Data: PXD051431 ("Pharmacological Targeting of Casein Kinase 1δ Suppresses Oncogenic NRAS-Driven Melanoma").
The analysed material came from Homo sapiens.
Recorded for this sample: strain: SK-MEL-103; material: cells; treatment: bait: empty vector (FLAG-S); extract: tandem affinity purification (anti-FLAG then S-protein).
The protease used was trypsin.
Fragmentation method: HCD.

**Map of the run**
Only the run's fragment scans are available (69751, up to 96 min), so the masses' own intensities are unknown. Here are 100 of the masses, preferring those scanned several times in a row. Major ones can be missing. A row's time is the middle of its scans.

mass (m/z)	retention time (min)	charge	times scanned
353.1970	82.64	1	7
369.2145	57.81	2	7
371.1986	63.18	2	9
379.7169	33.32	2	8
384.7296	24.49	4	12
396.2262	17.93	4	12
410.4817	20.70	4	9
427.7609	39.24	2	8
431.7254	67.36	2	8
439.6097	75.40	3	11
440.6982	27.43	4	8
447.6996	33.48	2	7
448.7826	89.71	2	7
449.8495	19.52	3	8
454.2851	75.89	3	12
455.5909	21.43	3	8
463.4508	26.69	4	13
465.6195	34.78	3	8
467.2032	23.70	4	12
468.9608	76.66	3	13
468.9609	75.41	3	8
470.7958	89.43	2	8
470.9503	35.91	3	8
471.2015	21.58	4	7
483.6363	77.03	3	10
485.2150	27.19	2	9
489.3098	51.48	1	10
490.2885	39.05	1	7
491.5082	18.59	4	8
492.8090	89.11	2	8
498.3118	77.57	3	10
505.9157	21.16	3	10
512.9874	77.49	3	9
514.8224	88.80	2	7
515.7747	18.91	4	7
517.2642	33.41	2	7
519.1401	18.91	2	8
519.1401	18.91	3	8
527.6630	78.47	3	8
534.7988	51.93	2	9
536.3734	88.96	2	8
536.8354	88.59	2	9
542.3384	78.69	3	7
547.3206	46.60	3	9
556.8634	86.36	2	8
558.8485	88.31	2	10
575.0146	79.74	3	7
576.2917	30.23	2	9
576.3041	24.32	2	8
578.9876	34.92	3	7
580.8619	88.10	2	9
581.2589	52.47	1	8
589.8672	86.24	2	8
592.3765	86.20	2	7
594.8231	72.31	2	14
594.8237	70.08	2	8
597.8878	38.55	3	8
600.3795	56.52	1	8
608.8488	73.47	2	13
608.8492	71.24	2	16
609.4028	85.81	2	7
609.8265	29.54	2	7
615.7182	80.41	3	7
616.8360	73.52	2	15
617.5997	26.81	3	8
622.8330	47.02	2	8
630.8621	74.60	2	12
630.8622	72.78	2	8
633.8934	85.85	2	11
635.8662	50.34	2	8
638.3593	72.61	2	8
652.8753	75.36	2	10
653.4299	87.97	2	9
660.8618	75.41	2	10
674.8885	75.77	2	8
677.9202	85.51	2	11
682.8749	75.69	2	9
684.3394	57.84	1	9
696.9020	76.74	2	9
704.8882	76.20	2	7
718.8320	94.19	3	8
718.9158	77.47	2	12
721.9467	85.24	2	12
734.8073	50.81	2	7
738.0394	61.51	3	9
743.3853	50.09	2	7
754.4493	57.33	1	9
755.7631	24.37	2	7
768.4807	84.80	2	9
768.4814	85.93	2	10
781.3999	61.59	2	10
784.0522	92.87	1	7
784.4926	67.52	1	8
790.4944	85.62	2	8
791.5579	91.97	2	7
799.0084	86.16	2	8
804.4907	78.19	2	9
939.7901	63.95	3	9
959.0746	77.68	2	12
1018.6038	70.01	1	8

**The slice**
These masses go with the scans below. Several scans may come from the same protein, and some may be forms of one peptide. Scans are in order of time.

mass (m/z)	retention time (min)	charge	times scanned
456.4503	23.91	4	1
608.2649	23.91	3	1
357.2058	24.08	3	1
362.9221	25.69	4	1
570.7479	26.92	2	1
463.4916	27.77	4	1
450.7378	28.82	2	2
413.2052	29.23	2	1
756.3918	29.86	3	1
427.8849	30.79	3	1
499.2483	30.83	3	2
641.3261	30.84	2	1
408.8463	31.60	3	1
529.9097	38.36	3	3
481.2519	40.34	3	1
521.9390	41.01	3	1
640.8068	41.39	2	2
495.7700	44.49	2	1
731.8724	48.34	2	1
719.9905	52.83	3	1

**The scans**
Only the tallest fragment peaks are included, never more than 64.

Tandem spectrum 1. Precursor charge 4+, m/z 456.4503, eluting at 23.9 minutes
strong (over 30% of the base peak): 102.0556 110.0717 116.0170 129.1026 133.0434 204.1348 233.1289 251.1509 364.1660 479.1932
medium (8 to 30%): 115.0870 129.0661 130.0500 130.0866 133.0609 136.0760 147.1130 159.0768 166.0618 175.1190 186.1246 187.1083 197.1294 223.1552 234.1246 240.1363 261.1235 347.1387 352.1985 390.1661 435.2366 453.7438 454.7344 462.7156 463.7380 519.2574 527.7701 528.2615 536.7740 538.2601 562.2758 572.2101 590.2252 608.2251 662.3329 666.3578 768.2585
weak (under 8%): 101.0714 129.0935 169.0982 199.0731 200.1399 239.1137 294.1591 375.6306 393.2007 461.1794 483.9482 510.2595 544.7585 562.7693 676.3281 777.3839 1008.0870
Proposed sequence: IHTGEKPYEC(cam)EDC(cam)GK (prob. 98%)
Fragment annotation: 129.1026 [y1-H2O] | 102.0556 [immonium E] | 251.1509 [b2] | 479.1932 [y4] | 364.1660 [y3] | 133.0434 [immonium C(cam)] | 110.0717 [immonium H] | 204.1348 [y2] | 233.1289 [int(PY-CO)] | 590.2252 [y5-H2O] | 147.1130 [y1] | 136.0760 [immonium Y] | 130.0866 [y1-NH3] | 261.1235 [int(PY)] | 528.2615 [b9^2] | 463.7380 [b8^2] | 454.7344 [b8-H2O^2] | 223.1552 [a2] | 186.1246 [y2-H2O] | 538.2601 [b5] | 352.1985 [b3] | 519.2574 [b9-H2O^2] | 187.1083 [y2-NH3] | 347.1387 [y3-NH3] | 666.3578 [b6] | 159.0768 [int(TG)] | 390.1661 [int(PYE)] | 768.2585 [y6] | 375.6306 [y6-H2O^2] | 461.1794 [y4-H2O] | 239.1137 [int(HT)]

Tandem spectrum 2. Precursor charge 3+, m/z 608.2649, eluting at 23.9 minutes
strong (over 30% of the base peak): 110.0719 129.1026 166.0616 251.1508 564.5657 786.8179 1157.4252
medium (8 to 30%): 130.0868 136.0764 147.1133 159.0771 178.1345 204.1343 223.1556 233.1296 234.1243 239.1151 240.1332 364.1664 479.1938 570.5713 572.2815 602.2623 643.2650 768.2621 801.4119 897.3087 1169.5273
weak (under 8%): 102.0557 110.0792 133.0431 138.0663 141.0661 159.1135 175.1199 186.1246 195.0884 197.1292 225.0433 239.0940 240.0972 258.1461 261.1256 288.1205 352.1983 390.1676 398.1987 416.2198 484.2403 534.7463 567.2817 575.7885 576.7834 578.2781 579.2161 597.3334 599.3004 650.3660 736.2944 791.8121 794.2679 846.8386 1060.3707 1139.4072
Same neutral mass as scan 1, in a different charge state and at about the same time. Shared peaks include that scan's b2, b3, y1, y2, y3, y4 and y6.
Proposed sequence: IHTGEKPYEC(cam)EDC(cam)GK (prob. 95%)
Fragment annotation: 129.1026 [y1-H2O] | 251.1508 [b2] | 110.0719 [immonium H] | 1157.4252 [y9] | 786.8179 [y13^2] | 364.1664 [y3] | 570.5713 [y14^3] | 223.1556 [a2] | 768.2621 [y6] | 147.1133 [y1] | 204.1343 [y2] | 602.2623 [parent-H2O^3] | 240.1332 [int(EK-H2O)] | 897.3087 [y7] | 233.1296 [int(PY-CO)] | 159.0771 [int(TG)] | 239.1151 [int(HT)] | 479.1938 [y4] | 136.0764 [immonium Y] | 130.0868 [y1-NH3] | 643.2650 [y10^2] | 1060.3707 [y8] | 579.2161 [y9^2] | 736.2944 [y12^2] | 133.0431 [immonium C(cam)] | 794.2679 [int(PYEC(cam)ED)] | 288.1205 [int(TGE)] | 240.0972 [y4^2] | 352.1983 [b3] | 102.0557 [immonium E] | 1139.4072 [y9-H2O] | 258.1461 [int(EK)] | 141.0661 [int(TG-H2O)] | 186.1246 [y2-H2O] | 390.1676 [int(PYE)] | 846.8386 [y14-NH3^2] | 261.1256 [int(PY)]

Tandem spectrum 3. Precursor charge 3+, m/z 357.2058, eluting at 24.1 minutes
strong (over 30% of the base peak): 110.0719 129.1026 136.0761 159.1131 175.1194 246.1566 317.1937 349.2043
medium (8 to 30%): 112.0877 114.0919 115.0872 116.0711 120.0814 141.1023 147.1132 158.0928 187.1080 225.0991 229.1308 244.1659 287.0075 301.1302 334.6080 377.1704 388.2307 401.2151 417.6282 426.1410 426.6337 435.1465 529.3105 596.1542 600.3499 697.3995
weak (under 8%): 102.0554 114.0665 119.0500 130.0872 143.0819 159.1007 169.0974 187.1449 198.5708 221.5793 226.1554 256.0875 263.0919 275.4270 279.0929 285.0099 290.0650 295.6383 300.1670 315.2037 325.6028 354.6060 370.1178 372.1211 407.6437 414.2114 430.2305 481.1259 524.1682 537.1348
Proposed sequence: SVSVPAKPER (prob. 99%)
Fragment annotation: 159.1131 [a2] | 175.1194 [y1] | 349.2043 [y6^2] | 697.3995 [y6] | 158.0928 [y1-NH3] | 401.2151 [y3] | 187.1080 [b2] | 112.0877 [immonium R-NH3] | 600.3499 [y5] | 529.3105 [y4] | 169.0974 [b2-H2O] | 102.0554 [immonium E]

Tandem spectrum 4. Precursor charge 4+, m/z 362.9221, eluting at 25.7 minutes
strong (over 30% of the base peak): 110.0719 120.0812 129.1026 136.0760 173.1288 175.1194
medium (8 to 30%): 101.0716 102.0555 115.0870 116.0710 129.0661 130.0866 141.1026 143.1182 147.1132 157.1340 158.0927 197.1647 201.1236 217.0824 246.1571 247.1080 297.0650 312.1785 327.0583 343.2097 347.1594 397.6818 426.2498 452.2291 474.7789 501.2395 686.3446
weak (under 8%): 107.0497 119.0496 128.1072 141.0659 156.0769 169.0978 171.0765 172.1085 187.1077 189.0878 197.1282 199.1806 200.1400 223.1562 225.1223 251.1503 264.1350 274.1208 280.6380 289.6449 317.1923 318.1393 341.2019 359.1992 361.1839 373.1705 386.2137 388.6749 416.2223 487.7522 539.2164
Proposed sequence: QYYTVTDEHHR (prob. 99%)
Fragment annotation: 110.0719 [immonium H] | 136.0760 [immonium Y] | 175.1194 [y1] | 397.6818 [y6^2] | 102.0555 [immonium E] | 312.1785 [y2] | 101.0716 [a1] | 347.1594 [y5^2] | 158.0927 [y1-NH3] | 225.1223 [y3^2] | 289.6449 [y4^2] | 539.2164 [b4-NH3] | 274.1208 [b2-H2O] | 388.6749 [y6-H2O^2] | 264.1350 [a2] | 280.6380 [y4-H2O^2]

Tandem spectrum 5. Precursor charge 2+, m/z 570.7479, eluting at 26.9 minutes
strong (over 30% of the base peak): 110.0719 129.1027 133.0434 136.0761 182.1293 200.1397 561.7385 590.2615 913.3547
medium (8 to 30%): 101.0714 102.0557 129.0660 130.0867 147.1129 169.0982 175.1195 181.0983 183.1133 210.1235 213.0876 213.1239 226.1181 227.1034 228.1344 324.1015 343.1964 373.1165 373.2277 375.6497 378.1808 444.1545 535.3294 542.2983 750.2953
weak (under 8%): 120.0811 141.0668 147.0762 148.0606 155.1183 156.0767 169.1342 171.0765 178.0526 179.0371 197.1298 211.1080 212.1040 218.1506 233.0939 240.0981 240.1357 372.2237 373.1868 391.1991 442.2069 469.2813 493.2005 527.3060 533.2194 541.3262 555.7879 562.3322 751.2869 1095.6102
Proposed sequence: QVYC(cam)PDC(cam)AK (prob. 99%)
Fragment annotation: 590.2615 [y5] | 136.0761 [immonium Y] | 129.1027 [y1-H2O] | 200.1397 [a2] | 913.3547 [y7] | 561.7385 [parent-H2O^2] | 133.0434 [immonium C(cam)] | 147.1129 [y1] | 378.1808 [y3] | 750.2953 [y6] | 228.1344 [b2] | 210.1235 [b2-H2O] | 324.1015 [int(YC(cam))] | 101.0714 [a1] | 130.0867 [y1-NH3] | 373.1165 [int(C(cam)PD)] | 375.6497 [y6^2] | 213.0876 [int(PD)] | 444.1545 [int(PDC(cam)A)] | 218.1506 [y2] | 373.1868 [b3-H2O] | 391.1991 [b3] | 533.2194 [b4-H2O] | 211.1080 [b2-NH3]

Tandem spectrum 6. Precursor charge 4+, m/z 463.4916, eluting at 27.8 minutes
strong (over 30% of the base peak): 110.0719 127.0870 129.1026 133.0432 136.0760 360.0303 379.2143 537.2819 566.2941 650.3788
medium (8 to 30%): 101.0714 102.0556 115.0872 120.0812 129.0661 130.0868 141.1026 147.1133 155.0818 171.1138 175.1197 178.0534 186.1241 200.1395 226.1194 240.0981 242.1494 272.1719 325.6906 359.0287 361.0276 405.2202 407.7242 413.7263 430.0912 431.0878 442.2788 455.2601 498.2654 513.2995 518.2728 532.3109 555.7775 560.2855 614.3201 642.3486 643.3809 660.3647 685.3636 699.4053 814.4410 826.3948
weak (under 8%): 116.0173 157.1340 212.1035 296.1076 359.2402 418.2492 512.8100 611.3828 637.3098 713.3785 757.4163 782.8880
Proposed sequence: no reliable match

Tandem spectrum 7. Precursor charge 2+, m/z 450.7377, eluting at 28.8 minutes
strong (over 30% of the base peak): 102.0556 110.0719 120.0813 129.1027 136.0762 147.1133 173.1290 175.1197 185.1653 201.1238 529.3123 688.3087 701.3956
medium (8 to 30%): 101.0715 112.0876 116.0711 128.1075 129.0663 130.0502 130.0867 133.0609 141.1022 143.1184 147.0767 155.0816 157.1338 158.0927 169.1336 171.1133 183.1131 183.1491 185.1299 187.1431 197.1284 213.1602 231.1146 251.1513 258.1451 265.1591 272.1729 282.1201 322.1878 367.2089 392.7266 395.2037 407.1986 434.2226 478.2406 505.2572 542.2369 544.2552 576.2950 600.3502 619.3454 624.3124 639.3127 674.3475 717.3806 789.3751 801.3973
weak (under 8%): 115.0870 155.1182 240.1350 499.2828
Proposed sequence: VLSGHLM(ox)Q (prob. 75%)
Fragment annotation: 185.1653 [a2] | 110.0719 [immonium H] | 688.3087 [y6] | 213.1602 [b2] | 624.3124 [y6-CH4SO] | 101.0715 [immonium Q] | 129.0663 [y1-H2O] | 147.0767 [y1] | 130.0502 [y1-NH3] | 801.3973 [y7] | 407.1986 [y3] | 544.2552 [y4]

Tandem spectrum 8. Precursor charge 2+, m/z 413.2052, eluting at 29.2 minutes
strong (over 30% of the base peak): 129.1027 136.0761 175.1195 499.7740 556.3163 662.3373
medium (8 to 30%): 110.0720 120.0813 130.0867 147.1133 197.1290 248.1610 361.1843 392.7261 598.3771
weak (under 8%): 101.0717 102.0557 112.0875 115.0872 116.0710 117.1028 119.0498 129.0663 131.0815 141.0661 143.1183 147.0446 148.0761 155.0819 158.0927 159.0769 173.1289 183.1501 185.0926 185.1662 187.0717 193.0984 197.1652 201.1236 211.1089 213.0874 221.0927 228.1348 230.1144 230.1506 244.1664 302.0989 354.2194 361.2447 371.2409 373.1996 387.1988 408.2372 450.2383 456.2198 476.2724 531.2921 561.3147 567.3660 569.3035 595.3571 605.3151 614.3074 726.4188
Proposed sequence: YGEDLTK (prob. 99%)
Fragment annotation: 136.0761 [immonium Y] | 129.1027 [y1-H2O] | 662.3373 [y6] | 147.1133 [y1] | 248.1610 [y2] | 130.0867 [y1-NH3] | 102.0557 [immonium E] | 302.0989 [int(GED)] | 476.2724 [y4] | 193.0984 [a2] | 221.0927 [b2] | 605.3151 [y5] | 230.1506 [y2-H2O] | 361.2447 [y3]

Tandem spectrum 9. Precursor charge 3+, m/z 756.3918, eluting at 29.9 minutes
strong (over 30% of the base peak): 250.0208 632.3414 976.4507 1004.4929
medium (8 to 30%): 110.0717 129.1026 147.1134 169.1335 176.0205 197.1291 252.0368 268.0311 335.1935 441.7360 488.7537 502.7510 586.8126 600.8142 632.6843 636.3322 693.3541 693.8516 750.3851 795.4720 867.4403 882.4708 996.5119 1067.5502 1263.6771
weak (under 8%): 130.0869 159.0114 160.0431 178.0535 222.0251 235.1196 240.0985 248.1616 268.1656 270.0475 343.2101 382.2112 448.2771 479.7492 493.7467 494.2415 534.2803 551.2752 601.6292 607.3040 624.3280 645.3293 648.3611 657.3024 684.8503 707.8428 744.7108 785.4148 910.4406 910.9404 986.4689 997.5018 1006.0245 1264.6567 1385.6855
Proposed sequence: EQDQRPLHPVANPHAEISTK (prob. 99%)
Fragment annotation: 1004.4929 [b8] | 632.3414 [y12^2] | 502.7510 [b8^2] | 882.4708 [y8] | 110.0717 [immonium H] | 750.3851 [parent-H2O^3] | 1067.5502 [y10] | 169.1335 [int(PV-CO)] | 693.8516 [b12^2 13C] | 693.3541 [b12^2] | 129.1026 [y1-H2O] | 600.8142 [b10^2] | 147.1134 [y1] | 335.1935 [y3] | 1263.6771 [y12] | 197.1291 [int(PV)] | 441.7360 [y8^2] | 636.3322 [b11^2] | 867.4403 [b7] | 996.5119 [y9] | 910.9404 [b16^2 13C] | 551.2752 [b9^2] | 448.2771 [y4] | 1385.6855 [b12] | 534.2803 [y10^2] | 248.1616 [y2] | 382.2112 [int(PVAN)] | 785.4148 [y7] | 493.7467 [b8-H2O^2] | 986.4689 [b8-H2O] | 910.4406 [b16^2] | 657.3024 [b5] | 268.1656 [int(PVA)] | 648.3611 [y6] | 240.0985 [b2-H2O] | 235.1196 [int(HP)] | 130.0869 [y1-NH3] | 494.2415 [b8-NH3^2]

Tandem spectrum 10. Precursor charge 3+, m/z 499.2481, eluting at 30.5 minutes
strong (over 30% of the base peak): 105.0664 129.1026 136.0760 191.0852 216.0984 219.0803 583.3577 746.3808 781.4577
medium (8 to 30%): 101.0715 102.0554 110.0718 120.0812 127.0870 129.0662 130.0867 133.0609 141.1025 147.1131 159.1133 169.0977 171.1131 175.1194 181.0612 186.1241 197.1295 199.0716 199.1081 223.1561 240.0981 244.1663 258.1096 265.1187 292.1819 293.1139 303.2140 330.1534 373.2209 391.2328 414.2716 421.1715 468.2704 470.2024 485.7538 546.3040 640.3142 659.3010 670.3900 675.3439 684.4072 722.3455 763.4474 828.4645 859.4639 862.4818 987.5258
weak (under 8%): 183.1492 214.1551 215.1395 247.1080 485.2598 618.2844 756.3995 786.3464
Proposed sequence: (cam)-LQAFSAAIESC(cam)NK (prob. 40%)
Fragment annotation: 746.3808 [b7] | 129.1026 [y1-H2O] | 101.0715 [immonium Q] | 675.3439 [b6] | 859.4639 [b8] | 171.1131 [b1] | 120.0812 [immonium F] | 147.1131 [y1] | 102.0554 [immonium E] | 130.0867 [y1-NH3]

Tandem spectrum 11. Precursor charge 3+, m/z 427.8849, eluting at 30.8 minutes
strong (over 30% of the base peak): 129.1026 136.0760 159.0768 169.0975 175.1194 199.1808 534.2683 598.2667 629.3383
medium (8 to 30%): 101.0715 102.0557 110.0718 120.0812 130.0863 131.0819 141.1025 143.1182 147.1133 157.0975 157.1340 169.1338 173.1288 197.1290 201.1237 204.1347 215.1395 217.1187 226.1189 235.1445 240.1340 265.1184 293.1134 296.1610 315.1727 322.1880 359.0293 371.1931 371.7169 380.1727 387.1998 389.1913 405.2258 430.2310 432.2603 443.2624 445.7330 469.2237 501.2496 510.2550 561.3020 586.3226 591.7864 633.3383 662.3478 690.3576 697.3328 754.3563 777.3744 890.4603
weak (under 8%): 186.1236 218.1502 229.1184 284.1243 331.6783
Proposed sequence: VYELDTEKER (prob. 99%)
Fragment annotation: 136.0760 [immonium Y] | 175.1194 [y1] | 235.1445 [a2] | 777.3744 [y6] | 501.2496 [y8-H2O^2] | 890.4603 [y7] | 445.7330 [y7^2] | 662.3478 [y5] | 432.2603 [y3] | 510.2550 [y8^2] | 102.0557 [immonium E] | 591.7864 [y9^2] | 389.1913 [y6^2] | 561.3020 [y4] | 331.6783 [y5^2]

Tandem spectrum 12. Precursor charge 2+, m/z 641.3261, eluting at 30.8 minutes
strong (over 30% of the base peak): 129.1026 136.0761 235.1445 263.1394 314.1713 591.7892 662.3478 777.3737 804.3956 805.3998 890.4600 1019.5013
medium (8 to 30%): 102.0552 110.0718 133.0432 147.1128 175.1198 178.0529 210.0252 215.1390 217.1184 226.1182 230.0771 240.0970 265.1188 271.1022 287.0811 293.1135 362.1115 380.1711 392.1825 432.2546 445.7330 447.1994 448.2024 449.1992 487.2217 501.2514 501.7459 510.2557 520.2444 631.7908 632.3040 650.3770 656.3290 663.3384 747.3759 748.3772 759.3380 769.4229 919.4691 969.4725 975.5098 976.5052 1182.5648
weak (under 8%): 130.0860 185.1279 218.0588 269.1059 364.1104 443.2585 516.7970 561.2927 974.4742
Same neutral mass as scan 11, in a different charge state and at about the same time. Shared peaks include scan 11's y1, y3, y5, y6, y7, y7^2, y8^2 and y9^2.
Proposed sequence: VYELDTEKER (prob. 99%)
Fragment annotation: 235.1445 [a2] | 136.0761 [immonium Y] | 1019.5013 [y8] | 263.1394 [b2] | 890.4600 [y7] | 777.3737 [y6] | 591.7892 [y9^2] | 662.3478 [y5] | 175.1198 [y1] | 501.2514 [y8-H2O^2] | 392.1825 [b3] | 293.1135 [int(YE)] | 510.2557 [y8^2] | 1182.5648 [y9] | 445.7330 [y7^2] | 265.1188 [int(YE-CO)] | 432.2546 [y3] | 102.0552 [immonium E] | 501.7459 [y8-NH3^2]

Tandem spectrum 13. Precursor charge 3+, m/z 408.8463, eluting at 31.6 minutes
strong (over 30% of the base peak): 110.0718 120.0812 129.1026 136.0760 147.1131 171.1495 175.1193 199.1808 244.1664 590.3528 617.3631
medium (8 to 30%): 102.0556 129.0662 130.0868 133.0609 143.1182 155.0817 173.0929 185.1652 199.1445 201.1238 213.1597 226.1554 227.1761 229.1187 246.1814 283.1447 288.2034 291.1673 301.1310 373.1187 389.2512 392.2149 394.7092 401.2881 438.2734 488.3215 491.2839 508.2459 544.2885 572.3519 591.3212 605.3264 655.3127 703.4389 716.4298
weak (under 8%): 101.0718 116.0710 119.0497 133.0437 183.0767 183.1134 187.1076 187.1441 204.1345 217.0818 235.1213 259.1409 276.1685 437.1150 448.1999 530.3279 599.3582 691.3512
Proposed sequence: M(ox)EC(cam)PFYHPK (prob. 99%)
Fragment annotation: 136.0760 [immonium Y] | 120.0812 [immonium F] | 110.0718 [immonium H] | 129.1026 [y1-H2O] | 147.1131 [y1] | 244.1664 [y2] | 130.0868 [y1-NH3] | 102.0556 [immonium E] | 373.1187 [b3-CH4SO] | 544.2885 [y4] | 394.7092 [y6^2] | 226.1554 [y2-H2O] | 133.0437 [immonium C(cam)] | 691.3512 [y5] | 437.1150 [b3] | 448.1999 [int(FYH)]

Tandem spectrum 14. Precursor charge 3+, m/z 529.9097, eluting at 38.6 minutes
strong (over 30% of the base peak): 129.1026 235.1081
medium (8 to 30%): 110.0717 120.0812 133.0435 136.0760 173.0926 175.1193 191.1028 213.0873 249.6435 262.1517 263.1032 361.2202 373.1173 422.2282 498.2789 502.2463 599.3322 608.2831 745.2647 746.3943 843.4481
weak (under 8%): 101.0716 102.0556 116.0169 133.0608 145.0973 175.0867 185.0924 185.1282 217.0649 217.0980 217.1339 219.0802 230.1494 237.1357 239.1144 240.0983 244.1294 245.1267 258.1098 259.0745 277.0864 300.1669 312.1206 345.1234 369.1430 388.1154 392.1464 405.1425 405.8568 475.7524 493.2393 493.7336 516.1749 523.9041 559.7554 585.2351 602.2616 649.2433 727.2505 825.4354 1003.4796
Proposed sequence: C(pyrocam)TKPDC(cam)PFTHVSR (prob. 70%)
Fragment annotation: 843.4481 [y7] | 599.3322 [y5] | 498.2789 [y4] | 110.0717 [immonium H] | 120.0812 [immonium F] | 361.2202 [y3] | 502.2463 [y8^2] | 373.1173 [int(PDC(cam))] | 213.0873 [int(PD)] | 608.2831 [y10^2] | 745.2647 [b6] | 175.1193 [y1] | 133.0435 [immonium C(cam)] | 262.1517 [y2] | 249.6435 [y4^2] | 746.3943 [y6] | 422.2282 [y7^2] | 1003.4796 [y8] | 493.7336 [y8-NH3^2] | 185.0924 [int(PD-CO)] | 585.2351 [b5] | 116.0169 [a1] | 300.1669 [y5^2] | 727.2505 [b6-H2O] | 493.2393 [y8-H2O^2] | 239.1144 [int(TH)] | 237.1357 [int(HV)] | 217.0649 [a2] | 559.7554 [y9^2] | 825.4354 [y7-H2O] | 405.8568 [y10^3] | 245.1267 [y2-NH3] | 230.1494 [int(TK)] | 523.9041 [parent-H2O^3]

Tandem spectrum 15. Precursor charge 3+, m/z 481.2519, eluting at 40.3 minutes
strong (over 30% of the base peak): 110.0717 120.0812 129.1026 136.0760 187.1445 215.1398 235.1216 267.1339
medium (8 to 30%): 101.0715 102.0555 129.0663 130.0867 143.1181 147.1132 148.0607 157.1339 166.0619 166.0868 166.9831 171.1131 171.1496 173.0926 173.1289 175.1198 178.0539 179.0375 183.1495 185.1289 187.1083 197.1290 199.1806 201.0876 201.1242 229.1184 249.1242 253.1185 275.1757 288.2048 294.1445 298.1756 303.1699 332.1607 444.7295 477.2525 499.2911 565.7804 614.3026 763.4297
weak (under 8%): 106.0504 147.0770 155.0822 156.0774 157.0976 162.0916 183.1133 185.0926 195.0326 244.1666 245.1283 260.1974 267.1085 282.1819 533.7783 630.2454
Proposed sequence: TLPHEILEM(ox)TNK (prob. 30%)
Fragment annotation: 187.1445 [a2] | 129.1026 [y1-H2O] | 110.0717 [immonium H] | 215.1398 [b2] | 147.1132 [y1] | 102.0555 [immonium E] | 130.0867 [y1-NH3] | 197.1290 [b2-H2O] | 614.3026 [y10^2] | 565.7804 [y9^2] | 173.0926 [y3-NH3^2] | 533.7783 [y9-CH4SO^2]

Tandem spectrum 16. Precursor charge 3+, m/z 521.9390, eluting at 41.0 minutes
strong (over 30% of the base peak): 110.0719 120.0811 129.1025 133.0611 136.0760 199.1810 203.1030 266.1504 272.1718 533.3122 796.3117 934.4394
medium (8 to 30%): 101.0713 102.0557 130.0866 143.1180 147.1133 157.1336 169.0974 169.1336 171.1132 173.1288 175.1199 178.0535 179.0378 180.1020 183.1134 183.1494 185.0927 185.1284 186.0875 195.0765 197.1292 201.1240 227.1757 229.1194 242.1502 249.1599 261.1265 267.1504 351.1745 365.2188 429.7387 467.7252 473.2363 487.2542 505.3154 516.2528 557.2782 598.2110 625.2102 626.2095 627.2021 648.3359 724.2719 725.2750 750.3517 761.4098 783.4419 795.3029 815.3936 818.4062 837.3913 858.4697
Proposed sequence: PVAPPAPPSSSQLC(cam)R (prob. 90%)
Fragment annotation: 934.4394 [y8] | 533.3122 [b6] | 516.2528 [y9^2] | 175.1199 [y1] | 505.3154 [a6] | 467.7252 [y8^2] | 837.3913 [y7] | 101.0713 [immonium Q] | 169.1336 [a2] | 365.2188 [b4] | 750.3517 [y6] | 197.1292 [b2]

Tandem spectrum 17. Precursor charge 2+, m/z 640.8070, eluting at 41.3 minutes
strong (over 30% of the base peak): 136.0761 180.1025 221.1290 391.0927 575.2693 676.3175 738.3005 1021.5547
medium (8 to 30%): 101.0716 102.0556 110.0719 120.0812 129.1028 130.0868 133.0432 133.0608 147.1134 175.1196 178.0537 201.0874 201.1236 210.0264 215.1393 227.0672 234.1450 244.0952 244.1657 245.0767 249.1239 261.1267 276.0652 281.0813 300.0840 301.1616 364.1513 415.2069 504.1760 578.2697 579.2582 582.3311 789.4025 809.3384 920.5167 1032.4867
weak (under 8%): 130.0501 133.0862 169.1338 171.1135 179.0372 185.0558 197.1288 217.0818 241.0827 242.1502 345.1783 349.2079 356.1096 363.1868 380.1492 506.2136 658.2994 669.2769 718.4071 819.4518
Proposed sequence: TFDQLTPDESK (prob. 99%)
Fragment annotation: 221.1290 [a2] | 575.2693 [y5] | 676.3175 [y6] | 129.1028 [y1-H2O] | 120.0812 [immonium F] | 102.0556 [immonium E] | 1032.4867 [y9] | 249.1239 [b2] | 147.1134 [y1] | 101.0716 [immonium Q] | 789.4025 [y7] | 234.1450 [y2] | 364.1513 [b3] | 130.0868 [y1-NH3] | 345.1783 [y3-H2O] | 658.2994 [y6-H2O] | 363.1868 [y3]

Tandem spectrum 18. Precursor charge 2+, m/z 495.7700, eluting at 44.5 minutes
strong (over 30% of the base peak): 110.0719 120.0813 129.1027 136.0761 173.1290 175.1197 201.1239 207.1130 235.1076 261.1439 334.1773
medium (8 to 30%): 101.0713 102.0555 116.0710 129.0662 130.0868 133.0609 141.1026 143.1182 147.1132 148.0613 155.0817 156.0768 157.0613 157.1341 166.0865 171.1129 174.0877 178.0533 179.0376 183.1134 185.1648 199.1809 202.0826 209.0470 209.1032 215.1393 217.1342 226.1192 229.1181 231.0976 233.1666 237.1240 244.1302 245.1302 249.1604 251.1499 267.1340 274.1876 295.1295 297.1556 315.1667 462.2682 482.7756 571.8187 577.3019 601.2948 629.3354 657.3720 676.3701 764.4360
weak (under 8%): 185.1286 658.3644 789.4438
Proposed sequence: NSLVDKPFA (prob. 99%)
Fragment annotation: 120.0813 [immonium F] | 334.1773 [y3] | 202.0826 [b2] | 676.3701 [y6] | 174.0877 [a2] | 315.1667 [b3] | 577.3019 [y5] | 297.1556 [b3-H2O] | 237.1240 [y2] | 462.2682 [y4] | 789.4438 [y7] | 658.3644 [y6-H2O]

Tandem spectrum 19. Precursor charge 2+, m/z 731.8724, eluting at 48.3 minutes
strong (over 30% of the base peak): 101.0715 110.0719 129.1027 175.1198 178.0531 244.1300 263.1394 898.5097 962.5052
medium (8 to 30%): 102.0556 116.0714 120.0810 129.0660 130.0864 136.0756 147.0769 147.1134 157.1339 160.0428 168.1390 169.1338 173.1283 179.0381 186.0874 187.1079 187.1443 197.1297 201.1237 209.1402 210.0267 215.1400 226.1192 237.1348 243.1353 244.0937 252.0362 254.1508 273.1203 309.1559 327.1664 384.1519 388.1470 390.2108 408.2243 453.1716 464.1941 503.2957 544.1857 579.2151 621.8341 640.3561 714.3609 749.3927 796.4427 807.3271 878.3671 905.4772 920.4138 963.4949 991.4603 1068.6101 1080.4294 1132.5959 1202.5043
Proposed sequence: SDQGLGGVM(ox)VLSQR (prob. 99%)
Fragment annotation: 962.5052 [y9] | 175.1198 [y1] | 898.5097 [y9-CH4SO] | 101.0715 [immonium Q] | 390.2108 [y3] | 1132.5959 [y11] | 749.3927 [y6] | 388.1470 [b4] | 503.2957 [y4] | 905.4772 [y8] | 1068.6101 [y11-CH4SO] | 621.8341 [y12-H2O^2]

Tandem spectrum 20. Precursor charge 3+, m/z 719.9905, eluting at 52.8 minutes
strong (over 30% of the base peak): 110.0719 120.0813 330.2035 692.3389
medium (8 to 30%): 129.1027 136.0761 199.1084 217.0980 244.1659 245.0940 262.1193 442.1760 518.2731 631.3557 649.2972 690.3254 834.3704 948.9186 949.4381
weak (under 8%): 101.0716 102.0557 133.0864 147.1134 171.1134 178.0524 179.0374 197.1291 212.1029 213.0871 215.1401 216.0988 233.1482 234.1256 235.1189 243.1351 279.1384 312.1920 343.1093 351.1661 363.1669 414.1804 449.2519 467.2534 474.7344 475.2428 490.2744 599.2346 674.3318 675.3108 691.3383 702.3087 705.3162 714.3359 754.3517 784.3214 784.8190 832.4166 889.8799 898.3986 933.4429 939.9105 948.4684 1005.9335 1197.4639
Proposed sequence: FNTQC(cam)TRPDC(cam)TFYHPTI (prob. 99%)
Fragment annotation: 120.0813 [immonium F] | 110.0719 [immonium H] | 330.2035 [y3] | 262.1193 [b2] | 199.1084 [int(PT)] | 136.0761 [immonium Y] | 834.3704 [y13^2] | 245.0940 [b2-NH3] | 948.9186 [y15^2] | 171.1134 [int(PT-CO)] | 898.3986 [y14^2] | 363.1669 [b3] | 233.1482 [y2] | 234.1256 [a2] | 235.1189 [int(HP)] | 215.1401 [y2-H2O] | 889.8799 [y14-NH3^2] | 449.2519 [y4-H2O] | 213.0871 [int(PD)] | 216.0988 [int(NT)] | 1005.9335 [y16^2] | 101.0716 [immonium Q] | 312.1920 [y3-H2O] | 939.9105 [y15-H2O^2] | 754.3517 [y12^2] | 467.2534 [y4]

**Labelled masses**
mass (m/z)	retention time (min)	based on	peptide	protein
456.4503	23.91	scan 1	IHTGEKPYEC(cam)EDC(cam)GK	ZKSCAN4 (or a close relative)
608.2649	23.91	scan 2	IHTGEKPYEC(cam)EDC(cam)GK	ZKSCAN4 (or a close relative)
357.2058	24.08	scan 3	SVSVPAKPER	ZC3H14
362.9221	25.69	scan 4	QYYTVTDEHHR	LYAR
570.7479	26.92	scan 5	QVYC(cam)PDC(cam)AK	FHL1 (or a close relative)
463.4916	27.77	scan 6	unknown	-
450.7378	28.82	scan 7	VLSGHLM(ox)Q (uncertain)	ZC3H14, if the peptide is right
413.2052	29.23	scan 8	YGEDLTK	RCN1
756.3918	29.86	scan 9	EQDQRPLHPVANPHAEISTK	LYAR
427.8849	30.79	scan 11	VYELDTEKER	RNF113A
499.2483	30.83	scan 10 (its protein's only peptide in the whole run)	(cam)-LQAFSAAIESC(cam)NK (only a guess)	FKBP4, if the peptide is right (rests on one peptide)
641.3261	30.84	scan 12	VYELDTEKER	RNF113A
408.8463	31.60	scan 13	M(ox)EC(cam)PFYHPK	ZC3H14
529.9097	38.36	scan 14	C(pyrocam)TKPDC(cam)PFTHVSR (uncertain)	ZC3H14, if the peptide is right
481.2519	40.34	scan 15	TLPHEILEM(ox)TNK (only a guess)	EIF4A3, if the peptide is right
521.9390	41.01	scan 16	PVAPPAPPSSSQLC(cam)R	a variant or close relative of ZC3H14
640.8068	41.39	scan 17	TFDQLTPDESK	RCN1
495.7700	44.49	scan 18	NSLVDKPFA	FHL2
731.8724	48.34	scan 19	SDQGLGGVM(ox)VLSQR	YLPM1
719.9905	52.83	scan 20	FNTQC(cam)TRPDC(cam)TFYHPTI	ZC3H14

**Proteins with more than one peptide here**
- Scans 3, 13, 16 and 20: 4 peptides of Zinc finger CCCH domain-containing protein 14 (ZC3H14, Q6PJT7) or of its close relatives. Scans 7 and 14 may belong here too.
- Scans 4 and 9: 2 peptides of Cell growth-regulating nucleolar protein (LYAR, Q9NX58). These scans cover residues 149-168 and 339-349 of its 379 residues.
- Scans 8 and 17: 2 peptides of Reticulocalbin-1 (RCN1, Q15293). These scans cover residues 71-81 and 320-326 of its 331 residues.